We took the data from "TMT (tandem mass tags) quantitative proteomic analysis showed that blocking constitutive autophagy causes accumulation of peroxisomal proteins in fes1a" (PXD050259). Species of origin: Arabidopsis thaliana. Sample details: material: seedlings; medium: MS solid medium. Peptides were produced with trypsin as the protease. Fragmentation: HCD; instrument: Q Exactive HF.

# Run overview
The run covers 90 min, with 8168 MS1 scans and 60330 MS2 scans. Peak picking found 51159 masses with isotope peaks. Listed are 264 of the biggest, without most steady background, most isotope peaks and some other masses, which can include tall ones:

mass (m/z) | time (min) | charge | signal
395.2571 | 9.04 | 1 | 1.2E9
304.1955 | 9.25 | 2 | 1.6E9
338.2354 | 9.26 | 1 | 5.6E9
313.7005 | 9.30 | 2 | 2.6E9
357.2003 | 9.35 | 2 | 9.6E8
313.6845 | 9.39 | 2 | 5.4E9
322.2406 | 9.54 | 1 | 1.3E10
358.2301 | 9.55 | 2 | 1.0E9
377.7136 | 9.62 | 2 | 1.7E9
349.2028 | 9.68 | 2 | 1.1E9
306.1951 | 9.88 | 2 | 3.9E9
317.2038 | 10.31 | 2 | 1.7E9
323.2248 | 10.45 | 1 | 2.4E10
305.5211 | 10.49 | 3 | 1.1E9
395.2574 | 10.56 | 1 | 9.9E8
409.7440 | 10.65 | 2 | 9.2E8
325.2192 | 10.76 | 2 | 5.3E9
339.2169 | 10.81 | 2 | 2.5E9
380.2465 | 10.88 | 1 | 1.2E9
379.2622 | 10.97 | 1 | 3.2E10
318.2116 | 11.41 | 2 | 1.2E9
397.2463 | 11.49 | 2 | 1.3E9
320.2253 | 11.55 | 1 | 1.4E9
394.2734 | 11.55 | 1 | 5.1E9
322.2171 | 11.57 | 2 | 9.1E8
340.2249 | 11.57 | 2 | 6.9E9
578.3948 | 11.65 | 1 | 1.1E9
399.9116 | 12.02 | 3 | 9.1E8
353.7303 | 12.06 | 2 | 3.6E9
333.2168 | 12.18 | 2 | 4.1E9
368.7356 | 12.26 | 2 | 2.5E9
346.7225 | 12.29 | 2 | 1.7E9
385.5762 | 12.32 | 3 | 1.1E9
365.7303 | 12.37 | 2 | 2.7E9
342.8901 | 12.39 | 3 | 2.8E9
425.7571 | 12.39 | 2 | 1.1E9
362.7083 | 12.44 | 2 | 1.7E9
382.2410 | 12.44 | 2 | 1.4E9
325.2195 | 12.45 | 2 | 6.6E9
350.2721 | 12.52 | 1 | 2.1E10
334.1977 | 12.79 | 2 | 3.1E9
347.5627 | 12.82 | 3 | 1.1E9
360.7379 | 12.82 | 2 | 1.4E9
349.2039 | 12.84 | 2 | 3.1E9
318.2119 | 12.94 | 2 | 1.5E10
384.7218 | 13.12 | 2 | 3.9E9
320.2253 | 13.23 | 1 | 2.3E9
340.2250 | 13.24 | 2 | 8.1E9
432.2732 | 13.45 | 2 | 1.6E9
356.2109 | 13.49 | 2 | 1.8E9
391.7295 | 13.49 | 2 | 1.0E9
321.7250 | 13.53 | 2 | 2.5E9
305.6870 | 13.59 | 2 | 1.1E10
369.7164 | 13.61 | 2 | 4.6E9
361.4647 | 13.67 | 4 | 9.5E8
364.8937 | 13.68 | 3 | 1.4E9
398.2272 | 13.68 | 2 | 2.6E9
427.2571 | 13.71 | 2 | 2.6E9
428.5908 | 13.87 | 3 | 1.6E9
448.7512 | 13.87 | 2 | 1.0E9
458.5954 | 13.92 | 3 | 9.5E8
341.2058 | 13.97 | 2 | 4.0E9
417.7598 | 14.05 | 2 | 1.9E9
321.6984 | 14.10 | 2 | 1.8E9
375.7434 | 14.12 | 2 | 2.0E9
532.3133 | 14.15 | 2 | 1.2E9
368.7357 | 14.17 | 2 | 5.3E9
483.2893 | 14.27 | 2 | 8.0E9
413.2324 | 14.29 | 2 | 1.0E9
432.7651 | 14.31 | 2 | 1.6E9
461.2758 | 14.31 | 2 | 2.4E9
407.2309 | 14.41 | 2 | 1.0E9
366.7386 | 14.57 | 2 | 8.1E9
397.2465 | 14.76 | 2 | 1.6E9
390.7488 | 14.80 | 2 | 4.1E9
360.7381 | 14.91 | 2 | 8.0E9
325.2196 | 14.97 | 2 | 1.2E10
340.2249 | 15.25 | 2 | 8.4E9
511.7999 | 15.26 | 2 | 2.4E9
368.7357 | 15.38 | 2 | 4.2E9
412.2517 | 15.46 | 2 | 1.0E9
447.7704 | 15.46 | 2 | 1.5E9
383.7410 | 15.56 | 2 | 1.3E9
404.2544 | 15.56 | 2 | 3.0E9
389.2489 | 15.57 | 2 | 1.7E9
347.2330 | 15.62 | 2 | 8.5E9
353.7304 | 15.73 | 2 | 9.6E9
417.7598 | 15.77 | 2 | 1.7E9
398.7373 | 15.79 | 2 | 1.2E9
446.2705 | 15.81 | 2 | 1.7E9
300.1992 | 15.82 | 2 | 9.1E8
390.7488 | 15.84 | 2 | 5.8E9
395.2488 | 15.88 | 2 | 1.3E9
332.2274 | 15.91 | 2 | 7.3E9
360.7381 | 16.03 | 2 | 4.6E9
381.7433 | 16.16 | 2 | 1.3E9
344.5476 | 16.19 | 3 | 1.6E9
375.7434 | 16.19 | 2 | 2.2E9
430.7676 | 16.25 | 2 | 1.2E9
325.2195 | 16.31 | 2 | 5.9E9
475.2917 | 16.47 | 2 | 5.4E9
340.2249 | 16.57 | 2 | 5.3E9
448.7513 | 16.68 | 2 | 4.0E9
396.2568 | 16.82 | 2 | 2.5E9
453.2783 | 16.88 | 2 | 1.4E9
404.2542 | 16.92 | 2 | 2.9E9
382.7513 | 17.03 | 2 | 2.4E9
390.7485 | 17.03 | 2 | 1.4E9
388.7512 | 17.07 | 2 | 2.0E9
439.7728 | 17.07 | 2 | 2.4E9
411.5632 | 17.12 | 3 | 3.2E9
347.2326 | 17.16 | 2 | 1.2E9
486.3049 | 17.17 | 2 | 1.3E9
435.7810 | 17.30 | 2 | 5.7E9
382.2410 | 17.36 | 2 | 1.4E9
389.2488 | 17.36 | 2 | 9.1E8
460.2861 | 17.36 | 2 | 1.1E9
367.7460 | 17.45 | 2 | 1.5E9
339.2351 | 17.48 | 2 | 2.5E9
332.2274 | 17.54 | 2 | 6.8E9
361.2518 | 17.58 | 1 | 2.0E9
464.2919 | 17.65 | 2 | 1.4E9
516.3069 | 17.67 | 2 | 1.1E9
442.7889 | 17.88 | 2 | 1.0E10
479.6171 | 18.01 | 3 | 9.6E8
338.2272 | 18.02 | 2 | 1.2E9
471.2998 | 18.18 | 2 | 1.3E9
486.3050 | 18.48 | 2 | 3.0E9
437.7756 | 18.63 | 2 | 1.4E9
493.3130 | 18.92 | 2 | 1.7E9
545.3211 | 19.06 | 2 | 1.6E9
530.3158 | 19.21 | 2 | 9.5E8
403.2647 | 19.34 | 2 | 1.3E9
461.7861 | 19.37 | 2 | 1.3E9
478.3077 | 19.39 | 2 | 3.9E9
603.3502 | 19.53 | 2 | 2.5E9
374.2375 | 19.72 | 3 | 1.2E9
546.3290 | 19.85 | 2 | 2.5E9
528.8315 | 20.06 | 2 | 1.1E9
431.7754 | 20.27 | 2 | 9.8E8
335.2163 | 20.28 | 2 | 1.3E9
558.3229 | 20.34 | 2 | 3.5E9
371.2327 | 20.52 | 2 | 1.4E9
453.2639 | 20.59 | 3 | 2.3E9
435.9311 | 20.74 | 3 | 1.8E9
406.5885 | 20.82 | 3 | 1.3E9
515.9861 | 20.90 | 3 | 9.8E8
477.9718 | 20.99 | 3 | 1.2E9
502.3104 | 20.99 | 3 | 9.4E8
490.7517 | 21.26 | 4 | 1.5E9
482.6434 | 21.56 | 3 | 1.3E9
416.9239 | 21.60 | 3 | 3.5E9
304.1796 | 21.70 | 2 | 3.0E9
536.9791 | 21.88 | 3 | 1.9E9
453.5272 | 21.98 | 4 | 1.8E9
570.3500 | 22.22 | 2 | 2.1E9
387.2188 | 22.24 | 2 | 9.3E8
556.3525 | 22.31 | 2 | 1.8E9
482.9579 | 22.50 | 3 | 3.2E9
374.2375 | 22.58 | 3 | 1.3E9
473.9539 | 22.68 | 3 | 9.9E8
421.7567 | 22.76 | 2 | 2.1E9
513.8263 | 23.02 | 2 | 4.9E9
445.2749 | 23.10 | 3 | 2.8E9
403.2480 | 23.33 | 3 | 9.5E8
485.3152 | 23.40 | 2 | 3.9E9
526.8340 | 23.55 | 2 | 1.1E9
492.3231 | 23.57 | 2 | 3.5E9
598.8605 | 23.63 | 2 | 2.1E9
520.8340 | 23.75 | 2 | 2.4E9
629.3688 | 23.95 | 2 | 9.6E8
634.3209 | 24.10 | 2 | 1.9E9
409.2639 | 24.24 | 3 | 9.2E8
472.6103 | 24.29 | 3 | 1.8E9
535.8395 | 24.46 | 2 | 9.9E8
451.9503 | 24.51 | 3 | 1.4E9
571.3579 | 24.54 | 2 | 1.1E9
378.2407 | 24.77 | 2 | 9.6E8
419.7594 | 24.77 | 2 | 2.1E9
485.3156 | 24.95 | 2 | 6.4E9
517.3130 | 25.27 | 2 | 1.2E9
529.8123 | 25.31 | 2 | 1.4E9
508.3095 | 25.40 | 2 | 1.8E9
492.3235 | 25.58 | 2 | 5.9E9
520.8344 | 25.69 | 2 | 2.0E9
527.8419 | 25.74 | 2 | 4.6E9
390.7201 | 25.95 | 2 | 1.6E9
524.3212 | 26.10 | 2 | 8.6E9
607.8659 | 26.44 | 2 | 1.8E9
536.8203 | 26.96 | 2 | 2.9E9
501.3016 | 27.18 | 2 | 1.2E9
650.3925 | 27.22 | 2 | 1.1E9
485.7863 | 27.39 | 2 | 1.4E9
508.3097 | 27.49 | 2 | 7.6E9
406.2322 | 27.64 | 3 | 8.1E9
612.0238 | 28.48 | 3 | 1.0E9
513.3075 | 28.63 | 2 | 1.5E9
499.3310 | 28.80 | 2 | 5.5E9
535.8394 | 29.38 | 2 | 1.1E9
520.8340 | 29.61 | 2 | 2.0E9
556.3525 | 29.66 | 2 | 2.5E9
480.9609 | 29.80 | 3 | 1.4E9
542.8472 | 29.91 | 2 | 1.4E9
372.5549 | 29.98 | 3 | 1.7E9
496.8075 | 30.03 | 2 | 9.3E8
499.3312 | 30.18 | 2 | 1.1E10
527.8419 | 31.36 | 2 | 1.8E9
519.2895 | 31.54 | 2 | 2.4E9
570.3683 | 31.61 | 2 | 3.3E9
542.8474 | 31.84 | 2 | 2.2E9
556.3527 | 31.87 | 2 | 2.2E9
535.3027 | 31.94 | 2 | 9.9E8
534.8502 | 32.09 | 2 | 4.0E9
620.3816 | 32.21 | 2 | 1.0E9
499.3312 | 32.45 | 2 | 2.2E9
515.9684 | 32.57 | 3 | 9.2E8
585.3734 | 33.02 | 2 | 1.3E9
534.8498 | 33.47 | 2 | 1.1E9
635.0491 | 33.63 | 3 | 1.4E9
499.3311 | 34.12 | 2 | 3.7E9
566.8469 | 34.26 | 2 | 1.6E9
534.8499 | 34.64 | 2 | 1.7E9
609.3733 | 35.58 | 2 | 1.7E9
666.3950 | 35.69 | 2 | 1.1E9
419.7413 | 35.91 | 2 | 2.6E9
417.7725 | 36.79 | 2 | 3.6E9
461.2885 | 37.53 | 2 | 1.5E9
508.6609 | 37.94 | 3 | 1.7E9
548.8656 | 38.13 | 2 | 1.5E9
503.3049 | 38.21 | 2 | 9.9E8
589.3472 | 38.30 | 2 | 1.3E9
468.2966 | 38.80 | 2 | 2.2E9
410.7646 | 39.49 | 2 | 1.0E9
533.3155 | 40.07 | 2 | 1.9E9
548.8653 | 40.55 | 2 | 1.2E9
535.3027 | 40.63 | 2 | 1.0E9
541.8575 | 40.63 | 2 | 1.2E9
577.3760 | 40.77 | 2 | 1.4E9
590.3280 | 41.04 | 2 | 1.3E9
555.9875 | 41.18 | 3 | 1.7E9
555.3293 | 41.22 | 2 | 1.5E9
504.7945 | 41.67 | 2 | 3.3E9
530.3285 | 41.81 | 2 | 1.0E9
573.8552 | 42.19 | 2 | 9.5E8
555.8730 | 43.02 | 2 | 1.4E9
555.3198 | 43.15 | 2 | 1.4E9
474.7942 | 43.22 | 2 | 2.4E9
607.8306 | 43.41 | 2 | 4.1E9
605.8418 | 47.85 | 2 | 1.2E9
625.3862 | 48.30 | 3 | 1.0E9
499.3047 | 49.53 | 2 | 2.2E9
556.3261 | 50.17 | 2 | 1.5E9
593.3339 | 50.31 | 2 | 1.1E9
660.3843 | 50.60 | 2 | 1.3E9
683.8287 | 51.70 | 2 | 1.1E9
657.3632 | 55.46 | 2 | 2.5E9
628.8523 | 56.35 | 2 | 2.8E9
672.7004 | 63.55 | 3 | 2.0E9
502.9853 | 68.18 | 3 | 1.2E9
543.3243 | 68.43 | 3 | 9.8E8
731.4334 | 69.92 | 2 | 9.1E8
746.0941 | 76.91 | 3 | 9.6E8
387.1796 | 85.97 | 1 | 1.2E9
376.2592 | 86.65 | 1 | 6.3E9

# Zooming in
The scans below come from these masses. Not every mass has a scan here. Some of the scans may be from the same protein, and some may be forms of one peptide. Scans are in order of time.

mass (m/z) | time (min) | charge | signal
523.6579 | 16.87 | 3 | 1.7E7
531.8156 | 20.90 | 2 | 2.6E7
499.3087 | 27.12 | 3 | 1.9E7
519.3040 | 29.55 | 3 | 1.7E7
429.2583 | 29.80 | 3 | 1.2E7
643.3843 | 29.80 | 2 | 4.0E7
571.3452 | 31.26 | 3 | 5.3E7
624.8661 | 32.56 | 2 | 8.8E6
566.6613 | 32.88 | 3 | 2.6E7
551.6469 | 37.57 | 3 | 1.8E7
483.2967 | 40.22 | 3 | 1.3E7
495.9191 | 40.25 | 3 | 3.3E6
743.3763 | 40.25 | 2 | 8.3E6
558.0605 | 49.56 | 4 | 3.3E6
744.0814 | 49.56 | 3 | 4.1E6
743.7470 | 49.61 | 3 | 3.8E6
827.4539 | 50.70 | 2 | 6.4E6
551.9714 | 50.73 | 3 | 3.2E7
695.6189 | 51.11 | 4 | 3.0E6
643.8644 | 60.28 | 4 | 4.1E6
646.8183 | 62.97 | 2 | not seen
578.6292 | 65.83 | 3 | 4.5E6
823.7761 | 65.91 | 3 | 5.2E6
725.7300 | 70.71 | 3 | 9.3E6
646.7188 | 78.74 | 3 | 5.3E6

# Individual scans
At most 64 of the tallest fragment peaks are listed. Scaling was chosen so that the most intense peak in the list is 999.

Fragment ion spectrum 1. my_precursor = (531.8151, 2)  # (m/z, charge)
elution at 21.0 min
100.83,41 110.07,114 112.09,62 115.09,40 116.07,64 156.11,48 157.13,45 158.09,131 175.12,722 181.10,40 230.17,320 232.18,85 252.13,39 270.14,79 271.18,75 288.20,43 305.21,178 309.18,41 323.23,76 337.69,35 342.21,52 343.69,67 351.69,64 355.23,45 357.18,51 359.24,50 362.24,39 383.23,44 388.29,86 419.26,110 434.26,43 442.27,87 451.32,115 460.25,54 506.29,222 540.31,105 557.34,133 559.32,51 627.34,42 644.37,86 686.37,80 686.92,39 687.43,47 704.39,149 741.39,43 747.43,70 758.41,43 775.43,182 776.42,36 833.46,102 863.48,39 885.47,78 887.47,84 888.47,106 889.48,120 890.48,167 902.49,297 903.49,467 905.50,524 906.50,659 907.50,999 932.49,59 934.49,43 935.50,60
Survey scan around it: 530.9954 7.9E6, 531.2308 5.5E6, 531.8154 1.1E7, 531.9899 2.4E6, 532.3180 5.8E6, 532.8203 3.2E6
Peptide candidates: {"(+304.21)-NSPTAIR": "very high"}
Identified fragments:
112.09	immonium R-17
158.09	y1-17
175.12	y1
252.13	int. PTA-18
270.14	int. PTA
271.18	y2-17
288.20	y2
305.21	whole tag
342.21	y3-17
357.18	int. SPTA
359.24	y3
383.23	int. PTAI
419.26	b1
442.27	y4-18
506.29	b2
540.31	y5-17
557.34	y5
627.34	y6-17
644.37	y6
704.39	b4
747.43	a5
775.43	b5

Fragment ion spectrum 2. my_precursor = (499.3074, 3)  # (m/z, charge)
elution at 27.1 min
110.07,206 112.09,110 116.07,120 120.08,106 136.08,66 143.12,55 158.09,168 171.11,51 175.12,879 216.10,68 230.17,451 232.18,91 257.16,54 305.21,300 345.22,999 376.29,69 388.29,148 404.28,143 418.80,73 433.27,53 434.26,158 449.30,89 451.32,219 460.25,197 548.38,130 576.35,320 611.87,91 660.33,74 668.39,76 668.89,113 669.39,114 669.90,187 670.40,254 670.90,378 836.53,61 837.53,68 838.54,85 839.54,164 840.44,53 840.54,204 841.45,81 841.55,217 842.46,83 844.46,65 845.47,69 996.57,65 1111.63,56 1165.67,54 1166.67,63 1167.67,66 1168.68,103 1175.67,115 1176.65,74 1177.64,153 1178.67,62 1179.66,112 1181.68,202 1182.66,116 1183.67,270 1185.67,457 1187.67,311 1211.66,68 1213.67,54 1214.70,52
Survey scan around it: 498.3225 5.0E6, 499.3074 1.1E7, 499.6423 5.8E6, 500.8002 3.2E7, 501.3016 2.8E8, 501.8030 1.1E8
Peptide candidates: {"(+304.21)-VK(+304.21)AEDAVR": "very high"}
Identified fragments:
112.09	immonium R-17
158.09	y1-17
175.12	y1
257.16	y2-17
305.21	whole tag
345.22	y3
376.29	a1
404.28	b1
418.80	b2^2+
460.25	y4
576.35	b5^2+
611.87	b6^2+
660.33	y6

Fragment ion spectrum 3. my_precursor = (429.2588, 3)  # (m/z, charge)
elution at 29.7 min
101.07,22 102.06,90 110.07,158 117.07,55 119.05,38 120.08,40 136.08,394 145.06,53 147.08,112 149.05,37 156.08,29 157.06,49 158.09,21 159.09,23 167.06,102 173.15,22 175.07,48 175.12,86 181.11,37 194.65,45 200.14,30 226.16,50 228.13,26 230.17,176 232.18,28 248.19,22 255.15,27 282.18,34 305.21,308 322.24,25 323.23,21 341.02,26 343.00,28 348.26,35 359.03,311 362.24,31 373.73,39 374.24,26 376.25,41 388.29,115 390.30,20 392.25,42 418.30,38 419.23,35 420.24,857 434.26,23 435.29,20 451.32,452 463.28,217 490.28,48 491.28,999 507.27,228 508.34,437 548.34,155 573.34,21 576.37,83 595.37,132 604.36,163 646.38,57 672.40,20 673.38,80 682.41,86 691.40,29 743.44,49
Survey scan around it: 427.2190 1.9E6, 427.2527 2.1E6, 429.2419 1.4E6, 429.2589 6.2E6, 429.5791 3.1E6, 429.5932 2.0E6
Peptide candidates: {"(+304.21)-DAISSGK(+304.21)": "very high"}
Identified fragments:
117.07	int. SG-28
145.06	int. SG
147.08	int. SS-28
157.06	int. SS-18
175.07	int. SS
226.16	y1^2+
305.21	whole tag
392.25	a1
420.24	b1
451.32	y1
463.28	a2
491.28	b2
508.34	y2
576.37	a3
595.37	y3
604.36	b3
673.38	b4-18
682.41	y4
691.40	b4

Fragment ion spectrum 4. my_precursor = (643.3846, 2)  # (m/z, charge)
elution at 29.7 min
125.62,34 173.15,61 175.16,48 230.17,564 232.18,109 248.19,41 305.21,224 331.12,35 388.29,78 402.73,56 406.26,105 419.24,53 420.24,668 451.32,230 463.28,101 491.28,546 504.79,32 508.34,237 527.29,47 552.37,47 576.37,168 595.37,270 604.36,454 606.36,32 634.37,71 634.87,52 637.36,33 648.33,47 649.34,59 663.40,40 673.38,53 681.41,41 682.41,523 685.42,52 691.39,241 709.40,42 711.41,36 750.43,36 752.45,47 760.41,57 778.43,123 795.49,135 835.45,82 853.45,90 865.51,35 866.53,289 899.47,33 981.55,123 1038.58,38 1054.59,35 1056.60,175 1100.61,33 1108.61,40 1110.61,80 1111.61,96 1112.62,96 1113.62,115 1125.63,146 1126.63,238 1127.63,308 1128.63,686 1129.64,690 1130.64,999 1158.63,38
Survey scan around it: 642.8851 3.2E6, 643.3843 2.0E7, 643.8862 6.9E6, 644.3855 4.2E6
Same neutral mass as scan 3, at another charge and at about the same time. Shared peaks include scan 3's b1, b2, b3, b4, y1, y2, y3 and y4.
Peptide candidates: {"(+304.21)-DAISSGK(+304.21)": "very high"}
Identified fragments:
305.21	whole tag
420.24	b1
451.32	y1
463.28	a2
491.28	b2
508.34	y2
576.37	a3
595.37	y3
604.36	b3
634.37	p-18^2+
634.87	p-17^2+
663.40	a4
673.38	b4-18
682.41	y4
691.39	b4
750.43	a5
760.41	b5-18
778.43	b5
795.49	y5
835.45	b6
866.53	y6

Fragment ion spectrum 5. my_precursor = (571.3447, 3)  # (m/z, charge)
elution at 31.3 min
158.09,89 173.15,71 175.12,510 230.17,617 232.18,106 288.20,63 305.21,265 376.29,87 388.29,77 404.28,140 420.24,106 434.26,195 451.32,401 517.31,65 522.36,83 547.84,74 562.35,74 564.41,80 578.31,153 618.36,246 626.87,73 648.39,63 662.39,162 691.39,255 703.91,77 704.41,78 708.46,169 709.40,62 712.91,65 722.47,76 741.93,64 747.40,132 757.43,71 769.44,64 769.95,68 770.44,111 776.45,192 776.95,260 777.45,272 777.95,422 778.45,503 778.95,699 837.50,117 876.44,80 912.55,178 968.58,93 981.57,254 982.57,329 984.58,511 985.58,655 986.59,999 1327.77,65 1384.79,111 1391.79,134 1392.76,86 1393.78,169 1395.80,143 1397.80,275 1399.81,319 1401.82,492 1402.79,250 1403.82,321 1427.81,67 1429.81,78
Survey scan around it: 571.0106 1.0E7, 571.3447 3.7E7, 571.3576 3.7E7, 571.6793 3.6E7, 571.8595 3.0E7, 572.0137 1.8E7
Peptide candidates: {"(+304.21)-VK(+304.21)EETGATIR": "high"}
Identified fragments:
158.09	y1-17
175.12	y1
288.20	y2
305.21	whole tag
376.29	a1
404.28	b1
517.31	y5
547.84	b4^2+
618.36	y6
626.87	b6^2+
662.39	b7^2+
703.91	b8-18^2+
704.41	b8-18^2+ isotope
712.91	b8^2+
747.40	y7
876.44	y8

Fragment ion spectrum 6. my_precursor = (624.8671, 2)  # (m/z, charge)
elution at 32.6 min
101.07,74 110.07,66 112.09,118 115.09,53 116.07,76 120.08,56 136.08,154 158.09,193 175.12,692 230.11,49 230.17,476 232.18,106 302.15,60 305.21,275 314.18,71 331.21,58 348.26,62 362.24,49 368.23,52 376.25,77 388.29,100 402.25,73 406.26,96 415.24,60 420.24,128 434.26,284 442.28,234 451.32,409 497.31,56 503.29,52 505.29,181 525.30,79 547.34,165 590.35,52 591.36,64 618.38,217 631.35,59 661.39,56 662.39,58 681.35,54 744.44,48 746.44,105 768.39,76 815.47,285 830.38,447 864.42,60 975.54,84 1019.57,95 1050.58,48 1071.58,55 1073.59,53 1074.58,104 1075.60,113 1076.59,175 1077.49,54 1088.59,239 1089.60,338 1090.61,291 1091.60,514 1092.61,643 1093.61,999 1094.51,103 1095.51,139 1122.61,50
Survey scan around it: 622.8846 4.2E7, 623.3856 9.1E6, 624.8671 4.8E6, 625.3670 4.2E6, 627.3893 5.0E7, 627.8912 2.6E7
Peptide candidates: {"(+304.21)-EALQTAGVR": "very high"}
Identified fragments:
101.07	immonium Q
112.09	immonium R-17
158.09	y1-17
175.12	y1
230.11	int. TAG
305.21	whole tag
314.18	y3-17
331.21	y3
402.25	y4
406.26	a1
434.26	b1
503.29	y5
505.29	b2
618.38	b3
631.35	y6
744.44	y7
746.44	b4
815.47	y8
975.54	b7

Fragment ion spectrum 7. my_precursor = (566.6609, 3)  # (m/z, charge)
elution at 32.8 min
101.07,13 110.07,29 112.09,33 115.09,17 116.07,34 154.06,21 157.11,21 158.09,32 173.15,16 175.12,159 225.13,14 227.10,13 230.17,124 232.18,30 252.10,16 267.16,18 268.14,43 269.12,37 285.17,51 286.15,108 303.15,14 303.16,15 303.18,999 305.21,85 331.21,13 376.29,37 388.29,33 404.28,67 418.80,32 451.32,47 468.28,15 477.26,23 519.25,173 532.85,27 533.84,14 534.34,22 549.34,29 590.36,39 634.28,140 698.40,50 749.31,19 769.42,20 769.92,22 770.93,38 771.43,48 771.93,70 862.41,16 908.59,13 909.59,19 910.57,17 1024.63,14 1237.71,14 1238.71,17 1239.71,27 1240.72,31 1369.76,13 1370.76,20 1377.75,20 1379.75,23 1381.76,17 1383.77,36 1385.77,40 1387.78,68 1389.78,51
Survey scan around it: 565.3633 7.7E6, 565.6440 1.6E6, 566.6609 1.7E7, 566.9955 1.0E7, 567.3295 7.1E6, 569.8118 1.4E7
Peptide candidates: {"(+304.21)-VK(+304.21)LDDTDQR": "very high"}
Identified fragments:
101.07	immonium Q
112.09	immonium R-17
157.11	y1-18
158.09	y1-17
175.12	y1
285.17	y2-18
286.15	y2-17
303.18	y2
305.21	whole tag
376.29	a1
404.28	b1
418.80	b2^2+
519.25	y4
532.85	b4^2+
590.36	b5^2+
634.28	y5
698.40	b7^2+
749.31	y6

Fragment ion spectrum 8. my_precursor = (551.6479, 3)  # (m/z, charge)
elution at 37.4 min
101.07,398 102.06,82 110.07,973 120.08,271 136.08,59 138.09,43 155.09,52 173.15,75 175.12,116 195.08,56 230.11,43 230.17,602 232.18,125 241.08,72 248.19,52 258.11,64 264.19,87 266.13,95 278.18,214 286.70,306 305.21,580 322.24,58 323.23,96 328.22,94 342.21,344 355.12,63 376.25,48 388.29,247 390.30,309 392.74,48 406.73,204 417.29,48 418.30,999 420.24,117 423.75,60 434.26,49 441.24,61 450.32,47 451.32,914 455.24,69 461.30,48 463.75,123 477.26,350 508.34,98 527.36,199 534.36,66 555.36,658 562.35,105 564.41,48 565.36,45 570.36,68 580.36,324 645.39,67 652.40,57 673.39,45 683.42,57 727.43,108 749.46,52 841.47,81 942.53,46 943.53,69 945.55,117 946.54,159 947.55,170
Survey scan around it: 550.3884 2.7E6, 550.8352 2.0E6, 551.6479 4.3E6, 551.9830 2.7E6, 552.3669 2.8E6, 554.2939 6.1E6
Peptide candidates: {"(+304.21)-IHQENFEK(+304.21)": "very high"}
Identified fragments:
101.07	immonium Q
102.06	immonium E
110.07	immonium H
120.08	immonium F
230.11	int. QE-28
258.11	int. QE
266.13	int. HQ
278.18	b2^2+
305.21	whole tag
342.21	b3^2+
390.30	a1
406.73	b4^2+
418.30	b1
451.32	y1
455.24	b5-17^2+
463.75	b5^2+
527.36	a2
555.36	b2
562.35	y2-18
580.36	y2
683.42	b3
727.43	y3
841.47	y4

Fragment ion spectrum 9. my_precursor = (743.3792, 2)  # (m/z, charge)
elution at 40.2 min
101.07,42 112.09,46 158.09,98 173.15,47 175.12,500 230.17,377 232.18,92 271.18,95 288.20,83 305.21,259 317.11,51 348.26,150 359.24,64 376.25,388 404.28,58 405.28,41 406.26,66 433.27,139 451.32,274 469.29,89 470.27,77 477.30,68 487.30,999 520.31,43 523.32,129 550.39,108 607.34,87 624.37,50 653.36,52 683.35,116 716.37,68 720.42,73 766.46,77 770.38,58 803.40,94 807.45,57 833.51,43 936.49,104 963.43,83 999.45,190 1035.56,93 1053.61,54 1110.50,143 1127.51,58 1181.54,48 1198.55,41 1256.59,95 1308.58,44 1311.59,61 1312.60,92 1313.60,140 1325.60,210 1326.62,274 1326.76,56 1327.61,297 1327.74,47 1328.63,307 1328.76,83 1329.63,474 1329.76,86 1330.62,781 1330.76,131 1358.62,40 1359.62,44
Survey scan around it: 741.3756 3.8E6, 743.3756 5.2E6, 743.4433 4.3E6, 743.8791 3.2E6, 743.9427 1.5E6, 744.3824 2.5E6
Peptide candidates: {"(+304.21)-AFC(+57.02)SGGDQALR": "very high"}
Identified fragments:
101.07	immonium Q
112.09	immonium R-17
158.09	y1-17
175.12	y1
271.18	y2-17
288.20	y2
305.21	whole tag
317.11	int. SGGD
348.26	a1
359.24	y3
376.25	b1
469.29	y4-18
470.27	y4-17
487.30	y4
523.32	b2
683.35	b3
716.37	y7
770.38	b4
803.40	y8
963.43	y9
999.45	b7
1110.50	y10
1127.51	b8
1198.55	b9

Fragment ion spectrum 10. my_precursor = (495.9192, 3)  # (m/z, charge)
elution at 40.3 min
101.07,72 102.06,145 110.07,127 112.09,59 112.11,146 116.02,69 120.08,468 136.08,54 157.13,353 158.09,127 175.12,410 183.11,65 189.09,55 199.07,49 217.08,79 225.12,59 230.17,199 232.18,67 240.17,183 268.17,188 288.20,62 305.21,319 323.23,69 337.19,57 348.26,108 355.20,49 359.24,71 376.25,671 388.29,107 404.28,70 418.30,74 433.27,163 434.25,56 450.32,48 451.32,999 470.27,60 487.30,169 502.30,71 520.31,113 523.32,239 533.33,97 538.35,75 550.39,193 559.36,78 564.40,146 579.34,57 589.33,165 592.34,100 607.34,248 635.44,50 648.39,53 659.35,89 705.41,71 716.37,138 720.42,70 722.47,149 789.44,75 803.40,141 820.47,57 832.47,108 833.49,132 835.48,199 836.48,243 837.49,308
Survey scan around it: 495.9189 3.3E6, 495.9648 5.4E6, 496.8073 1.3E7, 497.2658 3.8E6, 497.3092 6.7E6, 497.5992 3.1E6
Same neutral mass as scan 9, in a different charge state and at about the same time. Shared peaks include scan 9's b1, b2, y1, y2, y3, y4, y7 and y8.
Peptide candidates: {"(+304.21)-AFC(+57.02)SGGDQALR": "very high"}
Identified fragments:
101.07	immonium Q
112.09	immonium R-17
120.08	immonium F
158.09	y1-17
175.12	y1
288.20	y2
305.21	whole tag
348.26	a1
359.24	y3
376.25	b1
470.27	y4-17
487.30	y4
523.32	b2
659.35	y6
716.37	y7
803.40	y8

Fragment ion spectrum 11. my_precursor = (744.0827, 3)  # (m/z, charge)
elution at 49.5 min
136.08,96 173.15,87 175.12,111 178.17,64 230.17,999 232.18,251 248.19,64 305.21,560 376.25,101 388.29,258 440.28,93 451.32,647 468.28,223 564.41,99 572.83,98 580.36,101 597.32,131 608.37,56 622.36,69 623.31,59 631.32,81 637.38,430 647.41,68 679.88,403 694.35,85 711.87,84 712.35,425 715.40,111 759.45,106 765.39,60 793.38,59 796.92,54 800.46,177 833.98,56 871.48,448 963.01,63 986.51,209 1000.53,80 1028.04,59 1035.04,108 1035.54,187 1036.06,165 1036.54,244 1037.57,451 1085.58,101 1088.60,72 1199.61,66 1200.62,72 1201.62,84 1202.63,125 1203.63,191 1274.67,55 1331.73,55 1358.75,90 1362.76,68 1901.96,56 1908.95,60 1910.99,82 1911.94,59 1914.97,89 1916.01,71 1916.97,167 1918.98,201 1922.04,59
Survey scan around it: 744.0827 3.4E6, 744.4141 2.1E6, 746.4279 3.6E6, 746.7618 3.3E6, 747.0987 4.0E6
Peptide candidates: {"(+304.21)-YEDK(+304.21)VDAYGEK(+304.21) with an M+1 precursor": "very high"}
Identified fragments:
136.08	immonium Y
305.21	whole tag
440.28	a1
451.32	y1
468.28	b1
572.83	b4^2+
580.36	y2
597.32	b2
622.36	b5^2+
637.38	y3
647.41	int. DK(+304.21)V
679.88	b6^2+
712.35	b3
715.40	b7^2+
759.45	y8^2+
796.92	b8^2+
871.48	y5
986.51	y6
1085.58	y7
1358.75	b6

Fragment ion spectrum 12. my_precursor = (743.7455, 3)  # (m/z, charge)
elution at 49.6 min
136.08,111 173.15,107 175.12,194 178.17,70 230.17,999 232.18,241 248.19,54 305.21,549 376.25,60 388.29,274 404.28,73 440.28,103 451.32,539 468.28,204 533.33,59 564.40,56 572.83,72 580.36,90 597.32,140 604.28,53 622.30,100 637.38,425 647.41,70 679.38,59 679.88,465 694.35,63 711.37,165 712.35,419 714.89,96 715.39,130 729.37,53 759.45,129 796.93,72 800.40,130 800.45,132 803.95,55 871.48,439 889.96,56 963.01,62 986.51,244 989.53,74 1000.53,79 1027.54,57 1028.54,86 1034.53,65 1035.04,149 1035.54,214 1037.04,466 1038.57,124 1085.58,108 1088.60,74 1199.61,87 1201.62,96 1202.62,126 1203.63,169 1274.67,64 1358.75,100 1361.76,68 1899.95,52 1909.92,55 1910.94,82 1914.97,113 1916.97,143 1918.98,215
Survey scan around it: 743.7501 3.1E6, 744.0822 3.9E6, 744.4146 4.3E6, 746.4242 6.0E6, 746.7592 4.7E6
Peptide candidates: {"(+304.21)-YEDK(+304.21)VDAYGEK(+304.21)": "very high"}
Identified fragments:
136.08	immonium Y
305.21	whole tag
440.28	a1
451.32	y1
468.28	b1
572.83	b4^2+
580.36	y2
597.32	b2
637.38	y3
647.41	int. DK(+304.21)V
679.88	b6^2+
712.35	b3
715.39	b7^2+
759.45	y8^2+
796.93	b8^2+
800.45	y4
871.48	y5
889.96	b10^2+
986.51	y6
1085.58	y7
1358.75	b6

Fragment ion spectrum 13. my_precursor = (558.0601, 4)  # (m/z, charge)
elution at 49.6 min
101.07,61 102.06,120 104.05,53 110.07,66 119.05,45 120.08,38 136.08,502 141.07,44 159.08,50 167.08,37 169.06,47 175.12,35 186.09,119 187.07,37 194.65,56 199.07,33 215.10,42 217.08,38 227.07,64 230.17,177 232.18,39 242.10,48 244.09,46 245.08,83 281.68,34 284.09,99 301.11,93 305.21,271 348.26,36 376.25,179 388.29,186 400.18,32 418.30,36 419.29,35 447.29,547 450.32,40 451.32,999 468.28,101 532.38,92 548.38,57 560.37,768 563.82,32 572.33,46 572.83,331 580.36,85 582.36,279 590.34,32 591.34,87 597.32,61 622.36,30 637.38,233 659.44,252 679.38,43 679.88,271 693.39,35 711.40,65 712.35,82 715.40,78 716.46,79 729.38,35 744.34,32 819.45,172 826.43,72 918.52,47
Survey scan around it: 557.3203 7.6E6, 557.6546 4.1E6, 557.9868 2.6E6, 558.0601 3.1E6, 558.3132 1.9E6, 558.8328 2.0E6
Same neutral mass as scan 12, at another charge and at about the same time. The peaks in common include that scan's b2, b3, b4^2+, b6^2+, b7^2+, y1, y2 and y3.
Peptide candidates: {"(+304.21)-YEDK(+304.21)VDAYGEK(+304.21)": "very high"}
Identified fragments:
102.06	immonium E
136.08	immonium Y
281.68	y2-18^2+
305.21	whole tag
451.32	y1
468.28	b1
563.82	b4-18^2+
572.83	b4^2+
580.36	y2
597.32	b2
622.36	b5^2+
637.38	y3
679.88	b6^2+
712.35	b3
715.40	b7^2+

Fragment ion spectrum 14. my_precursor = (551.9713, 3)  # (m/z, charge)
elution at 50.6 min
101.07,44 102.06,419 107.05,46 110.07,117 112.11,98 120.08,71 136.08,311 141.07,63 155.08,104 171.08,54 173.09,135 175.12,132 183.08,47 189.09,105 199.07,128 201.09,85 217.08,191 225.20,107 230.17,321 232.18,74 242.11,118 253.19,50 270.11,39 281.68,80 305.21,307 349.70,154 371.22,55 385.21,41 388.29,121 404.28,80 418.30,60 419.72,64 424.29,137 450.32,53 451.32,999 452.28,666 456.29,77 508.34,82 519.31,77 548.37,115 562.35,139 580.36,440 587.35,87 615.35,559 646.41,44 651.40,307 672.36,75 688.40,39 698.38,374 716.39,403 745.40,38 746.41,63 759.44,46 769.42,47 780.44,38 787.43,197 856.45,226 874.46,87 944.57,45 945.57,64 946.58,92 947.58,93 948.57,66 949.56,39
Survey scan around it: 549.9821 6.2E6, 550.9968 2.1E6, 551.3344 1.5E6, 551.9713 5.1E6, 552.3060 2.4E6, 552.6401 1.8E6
Peptide candidates: {"(+304.21)-FYTASEAEK(+304.21)": "very high"}
Identified fragments:
102.06	immonium E
120.08	immonium F
136.08	immonium Y
155.08	int. TA-18
173.09	int. TA
183.08	int. EA-18
189.09	int. SE-28
199.07	int. SE-18
201.09	int. EA
217.08	int. SE
281.68	y2-18^2+
305.21	whole tag
424.29	a1
451.32	y1
452.28	b1
562.35	y2-18
580.36	y2
587.35	a2
615.35	b2
651.40	y3
688.40	a3
698.38	b3-18
716.39	b3
759.44	a4
769.42	b4-18
780.44	y4
787.43	b4
856.45	b5-18
874.46	b5

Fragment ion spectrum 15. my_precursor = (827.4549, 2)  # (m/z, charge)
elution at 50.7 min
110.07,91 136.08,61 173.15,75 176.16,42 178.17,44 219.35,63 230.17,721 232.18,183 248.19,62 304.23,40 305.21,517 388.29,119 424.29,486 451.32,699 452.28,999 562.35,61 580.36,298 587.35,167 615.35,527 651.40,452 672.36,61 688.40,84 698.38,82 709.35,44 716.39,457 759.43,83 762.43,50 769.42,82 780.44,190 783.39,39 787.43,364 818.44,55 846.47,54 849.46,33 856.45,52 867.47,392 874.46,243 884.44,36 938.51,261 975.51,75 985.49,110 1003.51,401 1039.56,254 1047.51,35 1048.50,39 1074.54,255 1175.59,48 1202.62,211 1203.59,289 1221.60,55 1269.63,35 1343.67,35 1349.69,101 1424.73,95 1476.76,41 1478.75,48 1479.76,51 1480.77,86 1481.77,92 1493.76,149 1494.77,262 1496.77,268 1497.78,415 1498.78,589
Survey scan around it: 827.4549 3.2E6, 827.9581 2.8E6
The same neutral mass as scan 14, in a different charge state and at about the same time. Recurring here: scan 14's b2, b3, b4, b5, y1, y2, y3 and y4.
Peptide candidates: {"(+304.21)-FYTASEAEK(+304.21)": "very high"}
Identified fragments:
136.08	immonium Y
305.21	whole tag
424.29	a1
451.32	y1
452.28	b1
562.35	y2-18
580.36	y2
587.35	a2
615.35	b2
651.40	y3
688.40	a3
698.38	b3-18
716.39	b3
759.43	a4
762.43	y4-18
769.42	b4-18
780.44	y4
787.43	b4
818.44	p-18^2+
846.47	a5
849.46	y5-18
856.45	b5-18
867.47	y5
874.46	b5
938.51	y6
975.51	a6
985.49	b6-18
1003.51	b6
1039.56	y7
1074.54	b7
1175.59	a8
1202.62	y8
1203.59	b8

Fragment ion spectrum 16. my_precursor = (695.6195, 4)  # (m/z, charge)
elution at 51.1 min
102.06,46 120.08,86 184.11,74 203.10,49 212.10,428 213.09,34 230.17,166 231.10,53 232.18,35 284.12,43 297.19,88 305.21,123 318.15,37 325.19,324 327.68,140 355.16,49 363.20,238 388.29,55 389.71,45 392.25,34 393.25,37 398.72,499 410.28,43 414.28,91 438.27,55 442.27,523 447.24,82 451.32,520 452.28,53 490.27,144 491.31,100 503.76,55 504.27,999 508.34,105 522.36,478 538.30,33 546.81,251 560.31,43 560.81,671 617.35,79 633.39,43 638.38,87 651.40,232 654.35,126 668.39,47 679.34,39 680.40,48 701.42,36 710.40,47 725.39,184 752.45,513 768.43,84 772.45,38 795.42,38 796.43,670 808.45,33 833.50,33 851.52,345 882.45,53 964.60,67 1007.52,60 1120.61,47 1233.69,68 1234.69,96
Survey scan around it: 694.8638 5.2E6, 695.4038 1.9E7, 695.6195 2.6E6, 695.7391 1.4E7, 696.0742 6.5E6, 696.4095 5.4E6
Peptide candidates: {"(+304.21)-SVFSTESSDAESSDYK(+304.21)K(+304.21)": "high"}
Identified fragments:
102.06	immonium E
120.08	immonium F
305.21	whole tag
392.25	b1
451.32	y1
491.31	b2
638.38	b3
668.39	y6^2+
768.43	y8^2+
808.45	b5-18

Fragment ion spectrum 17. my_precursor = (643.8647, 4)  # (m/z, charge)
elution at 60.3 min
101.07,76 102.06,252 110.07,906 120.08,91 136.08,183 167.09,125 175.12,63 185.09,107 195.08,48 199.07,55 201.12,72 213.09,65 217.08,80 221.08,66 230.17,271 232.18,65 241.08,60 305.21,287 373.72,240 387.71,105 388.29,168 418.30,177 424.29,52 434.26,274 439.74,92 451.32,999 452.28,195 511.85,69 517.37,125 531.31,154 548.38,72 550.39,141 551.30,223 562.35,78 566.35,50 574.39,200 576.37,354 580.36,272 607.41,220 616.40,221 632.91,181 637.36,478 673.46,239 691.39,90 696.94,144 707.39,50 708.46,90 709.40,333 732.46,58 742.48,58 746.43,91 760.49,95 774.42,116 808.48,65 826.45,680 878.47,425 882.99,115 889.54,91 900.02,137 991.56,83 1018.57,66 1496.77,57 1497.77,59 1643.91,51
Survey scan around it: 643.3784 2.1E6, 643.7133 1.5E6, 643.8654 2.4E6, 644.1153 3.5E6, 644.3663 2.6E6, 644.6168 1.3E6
Peptide candidates: {"(+304.21)-FQGHPAVRPELDLVEEK(+304.21)": "very high"}
Identified fragments:
101.07	immonium Q
102.06	immonium E
110.07	immonium H
120.08	immonium F
305.21	whole tag
387.71	b4^2+
424.29	a1
451.32	y1
452.28	b1
551.30	b12^3+
562.35	y2-18
580.36	y2
637.36	b3
691.39	y3-18
709.40	y3
746.43	a4
774.42	b4
808.48	y4
826.45	b12^2+
882.99	b13^2+
900.02	y13^2+
1018.57	y6-18

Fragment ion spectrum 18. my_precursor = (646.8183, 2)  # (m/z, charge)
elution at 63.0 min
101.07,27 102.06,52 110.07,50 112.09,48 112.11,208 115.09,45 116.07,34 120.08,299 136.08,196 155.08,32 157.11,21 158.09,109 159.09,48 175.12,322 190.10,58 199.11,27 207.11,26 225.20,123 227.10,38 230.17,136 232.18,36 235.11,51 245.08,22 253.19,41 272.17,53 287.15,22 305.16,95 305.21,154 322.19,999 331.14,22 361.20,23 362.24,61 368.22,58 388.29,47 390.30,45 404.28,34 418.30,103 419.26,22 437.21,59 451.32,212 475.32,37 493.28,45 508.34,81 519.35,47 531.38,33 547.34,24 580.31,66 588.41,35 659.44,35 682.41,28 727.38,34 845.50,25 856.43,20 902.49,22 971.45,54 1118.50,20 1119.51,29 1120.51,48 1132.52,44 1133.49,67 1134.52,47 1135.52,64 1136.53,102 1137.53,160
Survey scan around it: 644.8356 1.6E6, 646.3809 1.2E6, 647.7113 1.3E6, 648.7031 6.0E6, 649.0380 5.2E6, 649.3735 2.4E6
Peptide candidates: {"(+304.21)-GMSFEDFR": "very high"}
Identified fragments:
102.06	immonium E
112.09	immonium R-17
120.08	immonium F
157.11	y1-18
158.09	y1-17
175.12	y1
207.11	int. SF-28
235.11	int. SF
245.08	int. ED
305.16	y2-17
305.21	whole tag
322.19	y2
362.24	b1
437.21	y3
493.28	b2
580.31	b3
727.38	b4
971.45	b6

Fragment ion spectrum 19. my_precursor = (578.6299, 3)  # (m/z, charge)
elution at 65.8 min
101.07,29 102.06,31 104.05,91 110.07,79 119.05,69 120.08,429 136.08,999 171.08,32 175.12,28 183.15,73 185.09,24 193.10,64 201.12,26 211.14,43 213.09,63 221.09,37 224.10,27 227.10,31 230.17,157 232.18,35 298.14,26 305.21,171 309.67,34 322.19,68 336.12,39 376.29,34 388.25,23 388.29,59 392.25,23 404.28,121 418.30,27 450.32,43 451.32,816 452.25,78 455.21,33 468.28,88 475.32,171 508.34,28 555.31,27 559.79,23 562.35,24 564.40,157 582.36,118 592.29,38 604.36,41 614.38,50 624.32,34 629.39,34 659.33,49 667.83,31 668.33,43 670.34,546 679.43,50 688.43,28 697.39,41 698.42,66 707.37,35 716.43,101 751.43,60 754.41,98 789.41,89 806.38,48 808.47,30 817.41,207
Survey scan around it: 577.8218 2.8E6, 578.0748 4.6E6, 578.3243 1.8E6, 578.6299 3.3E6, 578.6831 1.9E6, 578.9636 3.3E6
Peptide candidates: {"(+304.21)-YSDFYGDMK(+304.21)": "very high"}
Identified fragments:
104.05	immonium M
120.08	immonium F
136.08	immonium Y
193.10	int. YG-28
221.09	int. YG
305.21	whole tag
336.12	int. YGD
451.32	y1
468.28	b1
555.31	b2
582.36	y2
670.34	b3
697.39	y3
754.41	y4
789.41	a4
817.41	b4

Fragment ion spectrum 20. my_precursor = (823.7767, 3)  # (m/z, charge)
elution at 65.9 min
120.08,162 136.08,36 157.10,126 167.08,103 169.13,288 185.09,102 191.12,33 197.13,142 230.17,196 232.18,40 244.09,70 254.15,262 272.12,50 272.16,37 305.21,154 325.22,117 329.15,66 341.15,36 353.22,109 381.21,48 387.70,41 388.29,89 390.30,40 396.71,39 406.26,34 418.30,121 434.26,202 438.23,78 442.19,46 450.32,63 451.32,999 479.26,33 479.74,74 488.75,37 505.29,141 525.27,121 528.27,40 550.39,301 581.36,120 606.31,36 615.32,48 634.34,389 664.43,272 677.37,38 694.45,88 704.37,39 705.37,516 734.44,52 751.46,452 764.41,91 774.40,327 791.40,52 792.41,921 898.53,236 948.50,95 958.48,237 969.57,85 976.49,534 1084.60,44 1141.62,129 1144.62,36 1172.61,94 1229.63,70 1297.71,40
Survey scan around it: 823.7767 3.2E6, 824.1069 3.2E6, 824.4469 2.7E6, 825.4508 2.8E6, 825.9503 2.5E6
Peptide candidates: {"(+304.21)-EAEASPSPVGVGDAFSNVK(+304.21)": "very high"}
Identified fragments:
120.08	immonium F
157.10	int. VG
167.08	int. SP-18
169.13	int. PV-28
185.09	int. SP
197.13	int. PV
244.09	int. GDA
254.15	int. PVG
272.12	int. AEA
305.21	whole tag
329.15	int. GVGD
353.22	int. PVGV
381.21	int. PSPV
406.26	a1
434.26	b1
438.23	int. PSPVG
451.32	y1
505.29	b2
525.27	int. PVGVGD
550.39	y2
634.34	b3
664.43	y3
677.37	a4
705.37	b4
734.44	y4-17
751.46	y4
764.41	a5
774.40	b5-18
792.41	b5
898.53	y5
948.50	a7
958.48	b7-18
969.57	y6
976.49	b7
1084.60	y7
1141.62	y8
1144.62	a9
1172.61	b9
1229.63	b10
1297.71	y10

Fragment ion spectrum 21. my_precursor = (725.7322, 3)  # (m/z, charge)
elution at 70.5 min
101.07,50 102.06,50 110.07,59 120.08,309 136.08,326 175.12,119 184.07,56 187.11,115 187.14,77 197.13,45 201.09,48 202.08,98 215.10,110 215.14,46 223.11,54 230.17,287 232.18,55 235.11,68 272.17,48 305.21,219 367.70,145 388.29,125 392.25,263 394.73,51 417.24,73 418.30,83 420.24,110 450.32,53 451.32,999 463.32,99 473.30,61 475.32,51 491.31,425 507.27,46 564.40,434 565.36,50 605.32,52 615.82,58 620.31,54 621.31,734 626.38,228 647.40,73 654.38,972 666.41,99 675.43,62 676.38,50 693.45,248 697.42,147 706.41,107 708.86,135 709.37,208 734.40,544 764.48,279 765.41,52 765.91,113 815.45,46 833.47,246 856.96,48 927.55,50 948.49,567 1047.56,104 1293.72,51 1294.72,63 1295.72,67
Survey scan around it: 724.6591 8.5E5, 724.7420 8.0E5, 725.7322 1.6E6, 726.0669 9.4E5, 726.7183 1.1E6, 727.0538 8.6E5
Peptide candidates: {"(+304.21)-DSNIVDVNSYAELK(+304.21)": "very high"}
Identified fragments:
102.06	immonium E
136.08	immonium Y
184.07	int. SN-18
187.11	int. VD-28
201.09	int. AE
202.08	int. SN
215.10	int. VD
235.11	int. YA
305.21	whole tag
392.25	a1
420.24	b1
451.32	y1
507.27	b2
564.40	y2
621.31	b3
675.43	y3-18
693.45	y3
706.41	a4
734.40	b4
764.48	y4
833.47	b5
927.55	y5
948.49	b6
1047.56	b7

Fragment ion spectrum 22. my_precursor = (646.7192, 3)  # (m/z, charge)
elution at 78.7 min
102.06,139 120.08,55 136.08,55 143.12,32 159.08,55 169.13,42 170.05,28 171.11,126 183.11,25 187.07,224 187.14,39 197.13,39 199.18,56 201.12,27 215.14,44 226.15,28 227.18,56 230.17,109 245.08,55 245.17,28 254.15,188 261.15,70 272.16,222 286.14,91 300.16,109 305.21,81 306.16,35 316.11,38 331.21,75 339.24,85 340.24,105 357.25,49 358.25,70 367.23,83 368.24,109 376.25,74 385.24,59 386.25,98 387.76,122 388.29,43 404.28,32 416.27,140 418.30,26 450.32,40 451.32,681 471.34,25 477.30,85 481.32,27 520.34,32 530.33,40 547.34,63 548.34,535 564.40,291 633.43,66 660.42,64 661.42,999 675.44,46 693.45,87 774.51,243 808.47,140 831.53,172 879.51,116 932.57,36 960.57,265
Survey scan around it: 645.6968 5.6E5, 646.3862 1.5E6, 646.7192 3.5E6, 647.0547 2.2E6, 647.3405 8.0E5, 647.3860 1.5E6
Peptide candidates: {"(+304.21)-ATAIIGEVADELK(+304.21)": "very high"}
Identified fragments:
102.06	immonium E
143.12	int. IG-28
159.08	int. GE-28
171.11	int. IG
187.07	int. GE
199.18	int. II-28
227.18	int. II
245.08	int. DE
286.14	int. GEV
300.16	int. IGE
305.21	whole tag
316.11	int. ADE
376.25	b1
451.32	y1
477.30	b2
520.34	a3
530.33	b3-18
548.34	b3
564.40	y2
633.43	a4
661.42	b4
675.44	y3-18
693.45	y3
774.51	b5
808.47	y4
831.53	b6
879.51	y5
932.57	a7
960.57	b7

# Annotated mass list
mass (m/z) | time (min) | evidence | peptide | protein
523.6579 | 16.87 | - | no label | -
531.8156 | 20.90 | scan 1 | (+304.21)-NSPTAIR | MENB
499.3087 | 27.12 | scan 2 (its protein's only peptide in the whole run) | (+304.21)-VK(+304.21)AEDAVR | LETM1 (rests on one peptide)
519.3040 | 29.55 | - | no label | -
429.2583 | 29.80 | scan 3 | (+304.21)-DAISSGK(+304.21) | OVA6 (or a close relative)
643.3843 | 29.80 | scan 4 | (+304.21)-DAISSGK(+304.21) | OVA6 (or a close relative)
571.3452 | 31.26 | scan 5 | (+304.21)-VK(+304.21)EETGATIR | OVA6
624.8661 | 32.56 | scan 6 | (+304.21)-EALQTAGVR | OVA6
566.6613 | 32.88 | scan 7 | (+304.21)-VK(+304.21)LDDTDQR | OVA6
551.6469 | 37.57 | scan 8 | (+304.21)-IHQENFEK(+304.21) | At1g80930/F23A5_23 (Q9SAG7)
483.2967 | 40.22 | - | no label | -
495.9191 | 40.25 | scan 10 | (+304.21)-AFC(+57.02)SGGDQALR | MENB
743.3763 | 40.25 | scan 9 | (+304.21)-AFC(+57.02)SGGDQALR | MENB
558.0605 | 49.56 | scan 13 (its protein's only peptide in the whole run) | (+304.21)-YEDK(+304.21)VDAYGEK(+304.21) | RTNLB4 (rests on one peptide)
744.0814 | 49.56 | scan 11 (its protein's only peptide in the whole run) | (+304.21)-YEDK(+304.21)VDAYGEK(+304.21) with an M+1 precursor | RTNLB4 (rests on one peptide)
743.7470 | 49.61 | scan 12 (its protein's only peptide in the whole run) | (+304.21)-YEDK(+304.21)VDAYGEK(+304.21) | RTNLB4 (rests on one peptide)
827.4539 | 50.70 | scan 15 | (+304.21)-FYTASEAEK(+304.21) | MENB
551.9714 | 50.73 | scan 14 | (+304.21)-FYTASEAEK(+304.21) | MENB
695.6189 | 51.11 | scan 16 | (+304.21)-SVFSTESSDAESSDYK(+304.21)K(+304.21) | Uncharacterized protein (A0A654FYT1)
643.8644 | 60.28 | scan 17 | (+304.21)-FQGHPAVRPELDLVEEK(+304.21) | At1g80930/F23A5_23 (Q9SAG7)
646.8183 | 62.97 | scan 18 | (+304.21)-GMSFEDFR | Uncharacterized protein (A0A654FYT1)
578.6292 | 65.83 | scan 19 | (+304.21)-YSDFYGDMK(+304.21) | Uncharacterized protein (A0A654FYT1)
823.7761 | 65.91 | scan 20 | (+304.21)-EAEASPSPVGVGDAFSNVK(+304.21) | UspA domain-containing protein (A0A178UCV0)
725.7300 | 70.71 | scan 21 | (+304.21)-DSNIVDVNSYAELK(+304.21) | OVA6
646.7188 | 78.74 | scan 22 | (+304.21)-ATAIIGEVADELK(+304.21) | UspA domain-containing protein (A0A178UCV0)

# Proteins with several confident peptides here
- Scans 1, 9, 10, 14 and 15: 3 peptides of 1,4-dihydroxy-2-naphthoyl-CoA synthase, peroxisomal (MENB, Q8GYN9). These scans cover residues 134-144, 241-249 and 276-282 of its 337 residues.
- Scans 3, 4, 5, 6, 7 and 21: 5 peptides of Proline--tRNA ligase, chloroplastic/mitochondrial (OVA6, Q9FYR6). These scans cover residues 373-390, 468-488 and 504-513 of its 543 residues. 1 of the peptides could also come from a close relative.
- Scans 8 and 17: 2 peptides of At1g80930/F23A5_23 (At1g80930, Q9SAG7). These scans cover residues 547-563 and 715-722 of its 900 residues.
- Scans 16, 18 and 19: 3 peptides of Uncharacterized protein (AN1_LOCUS21441, A0A654FYT1). These scans cover residues 129-145, 166-173 and 289-297 of its 424 residues.
- Scans 20 and 22: 2 peptides of UspA domain-containing protein (AXX17_At5g66020, A0A178UCV0). These scans cover residues 66-84 and 166-178 of its 212 residues.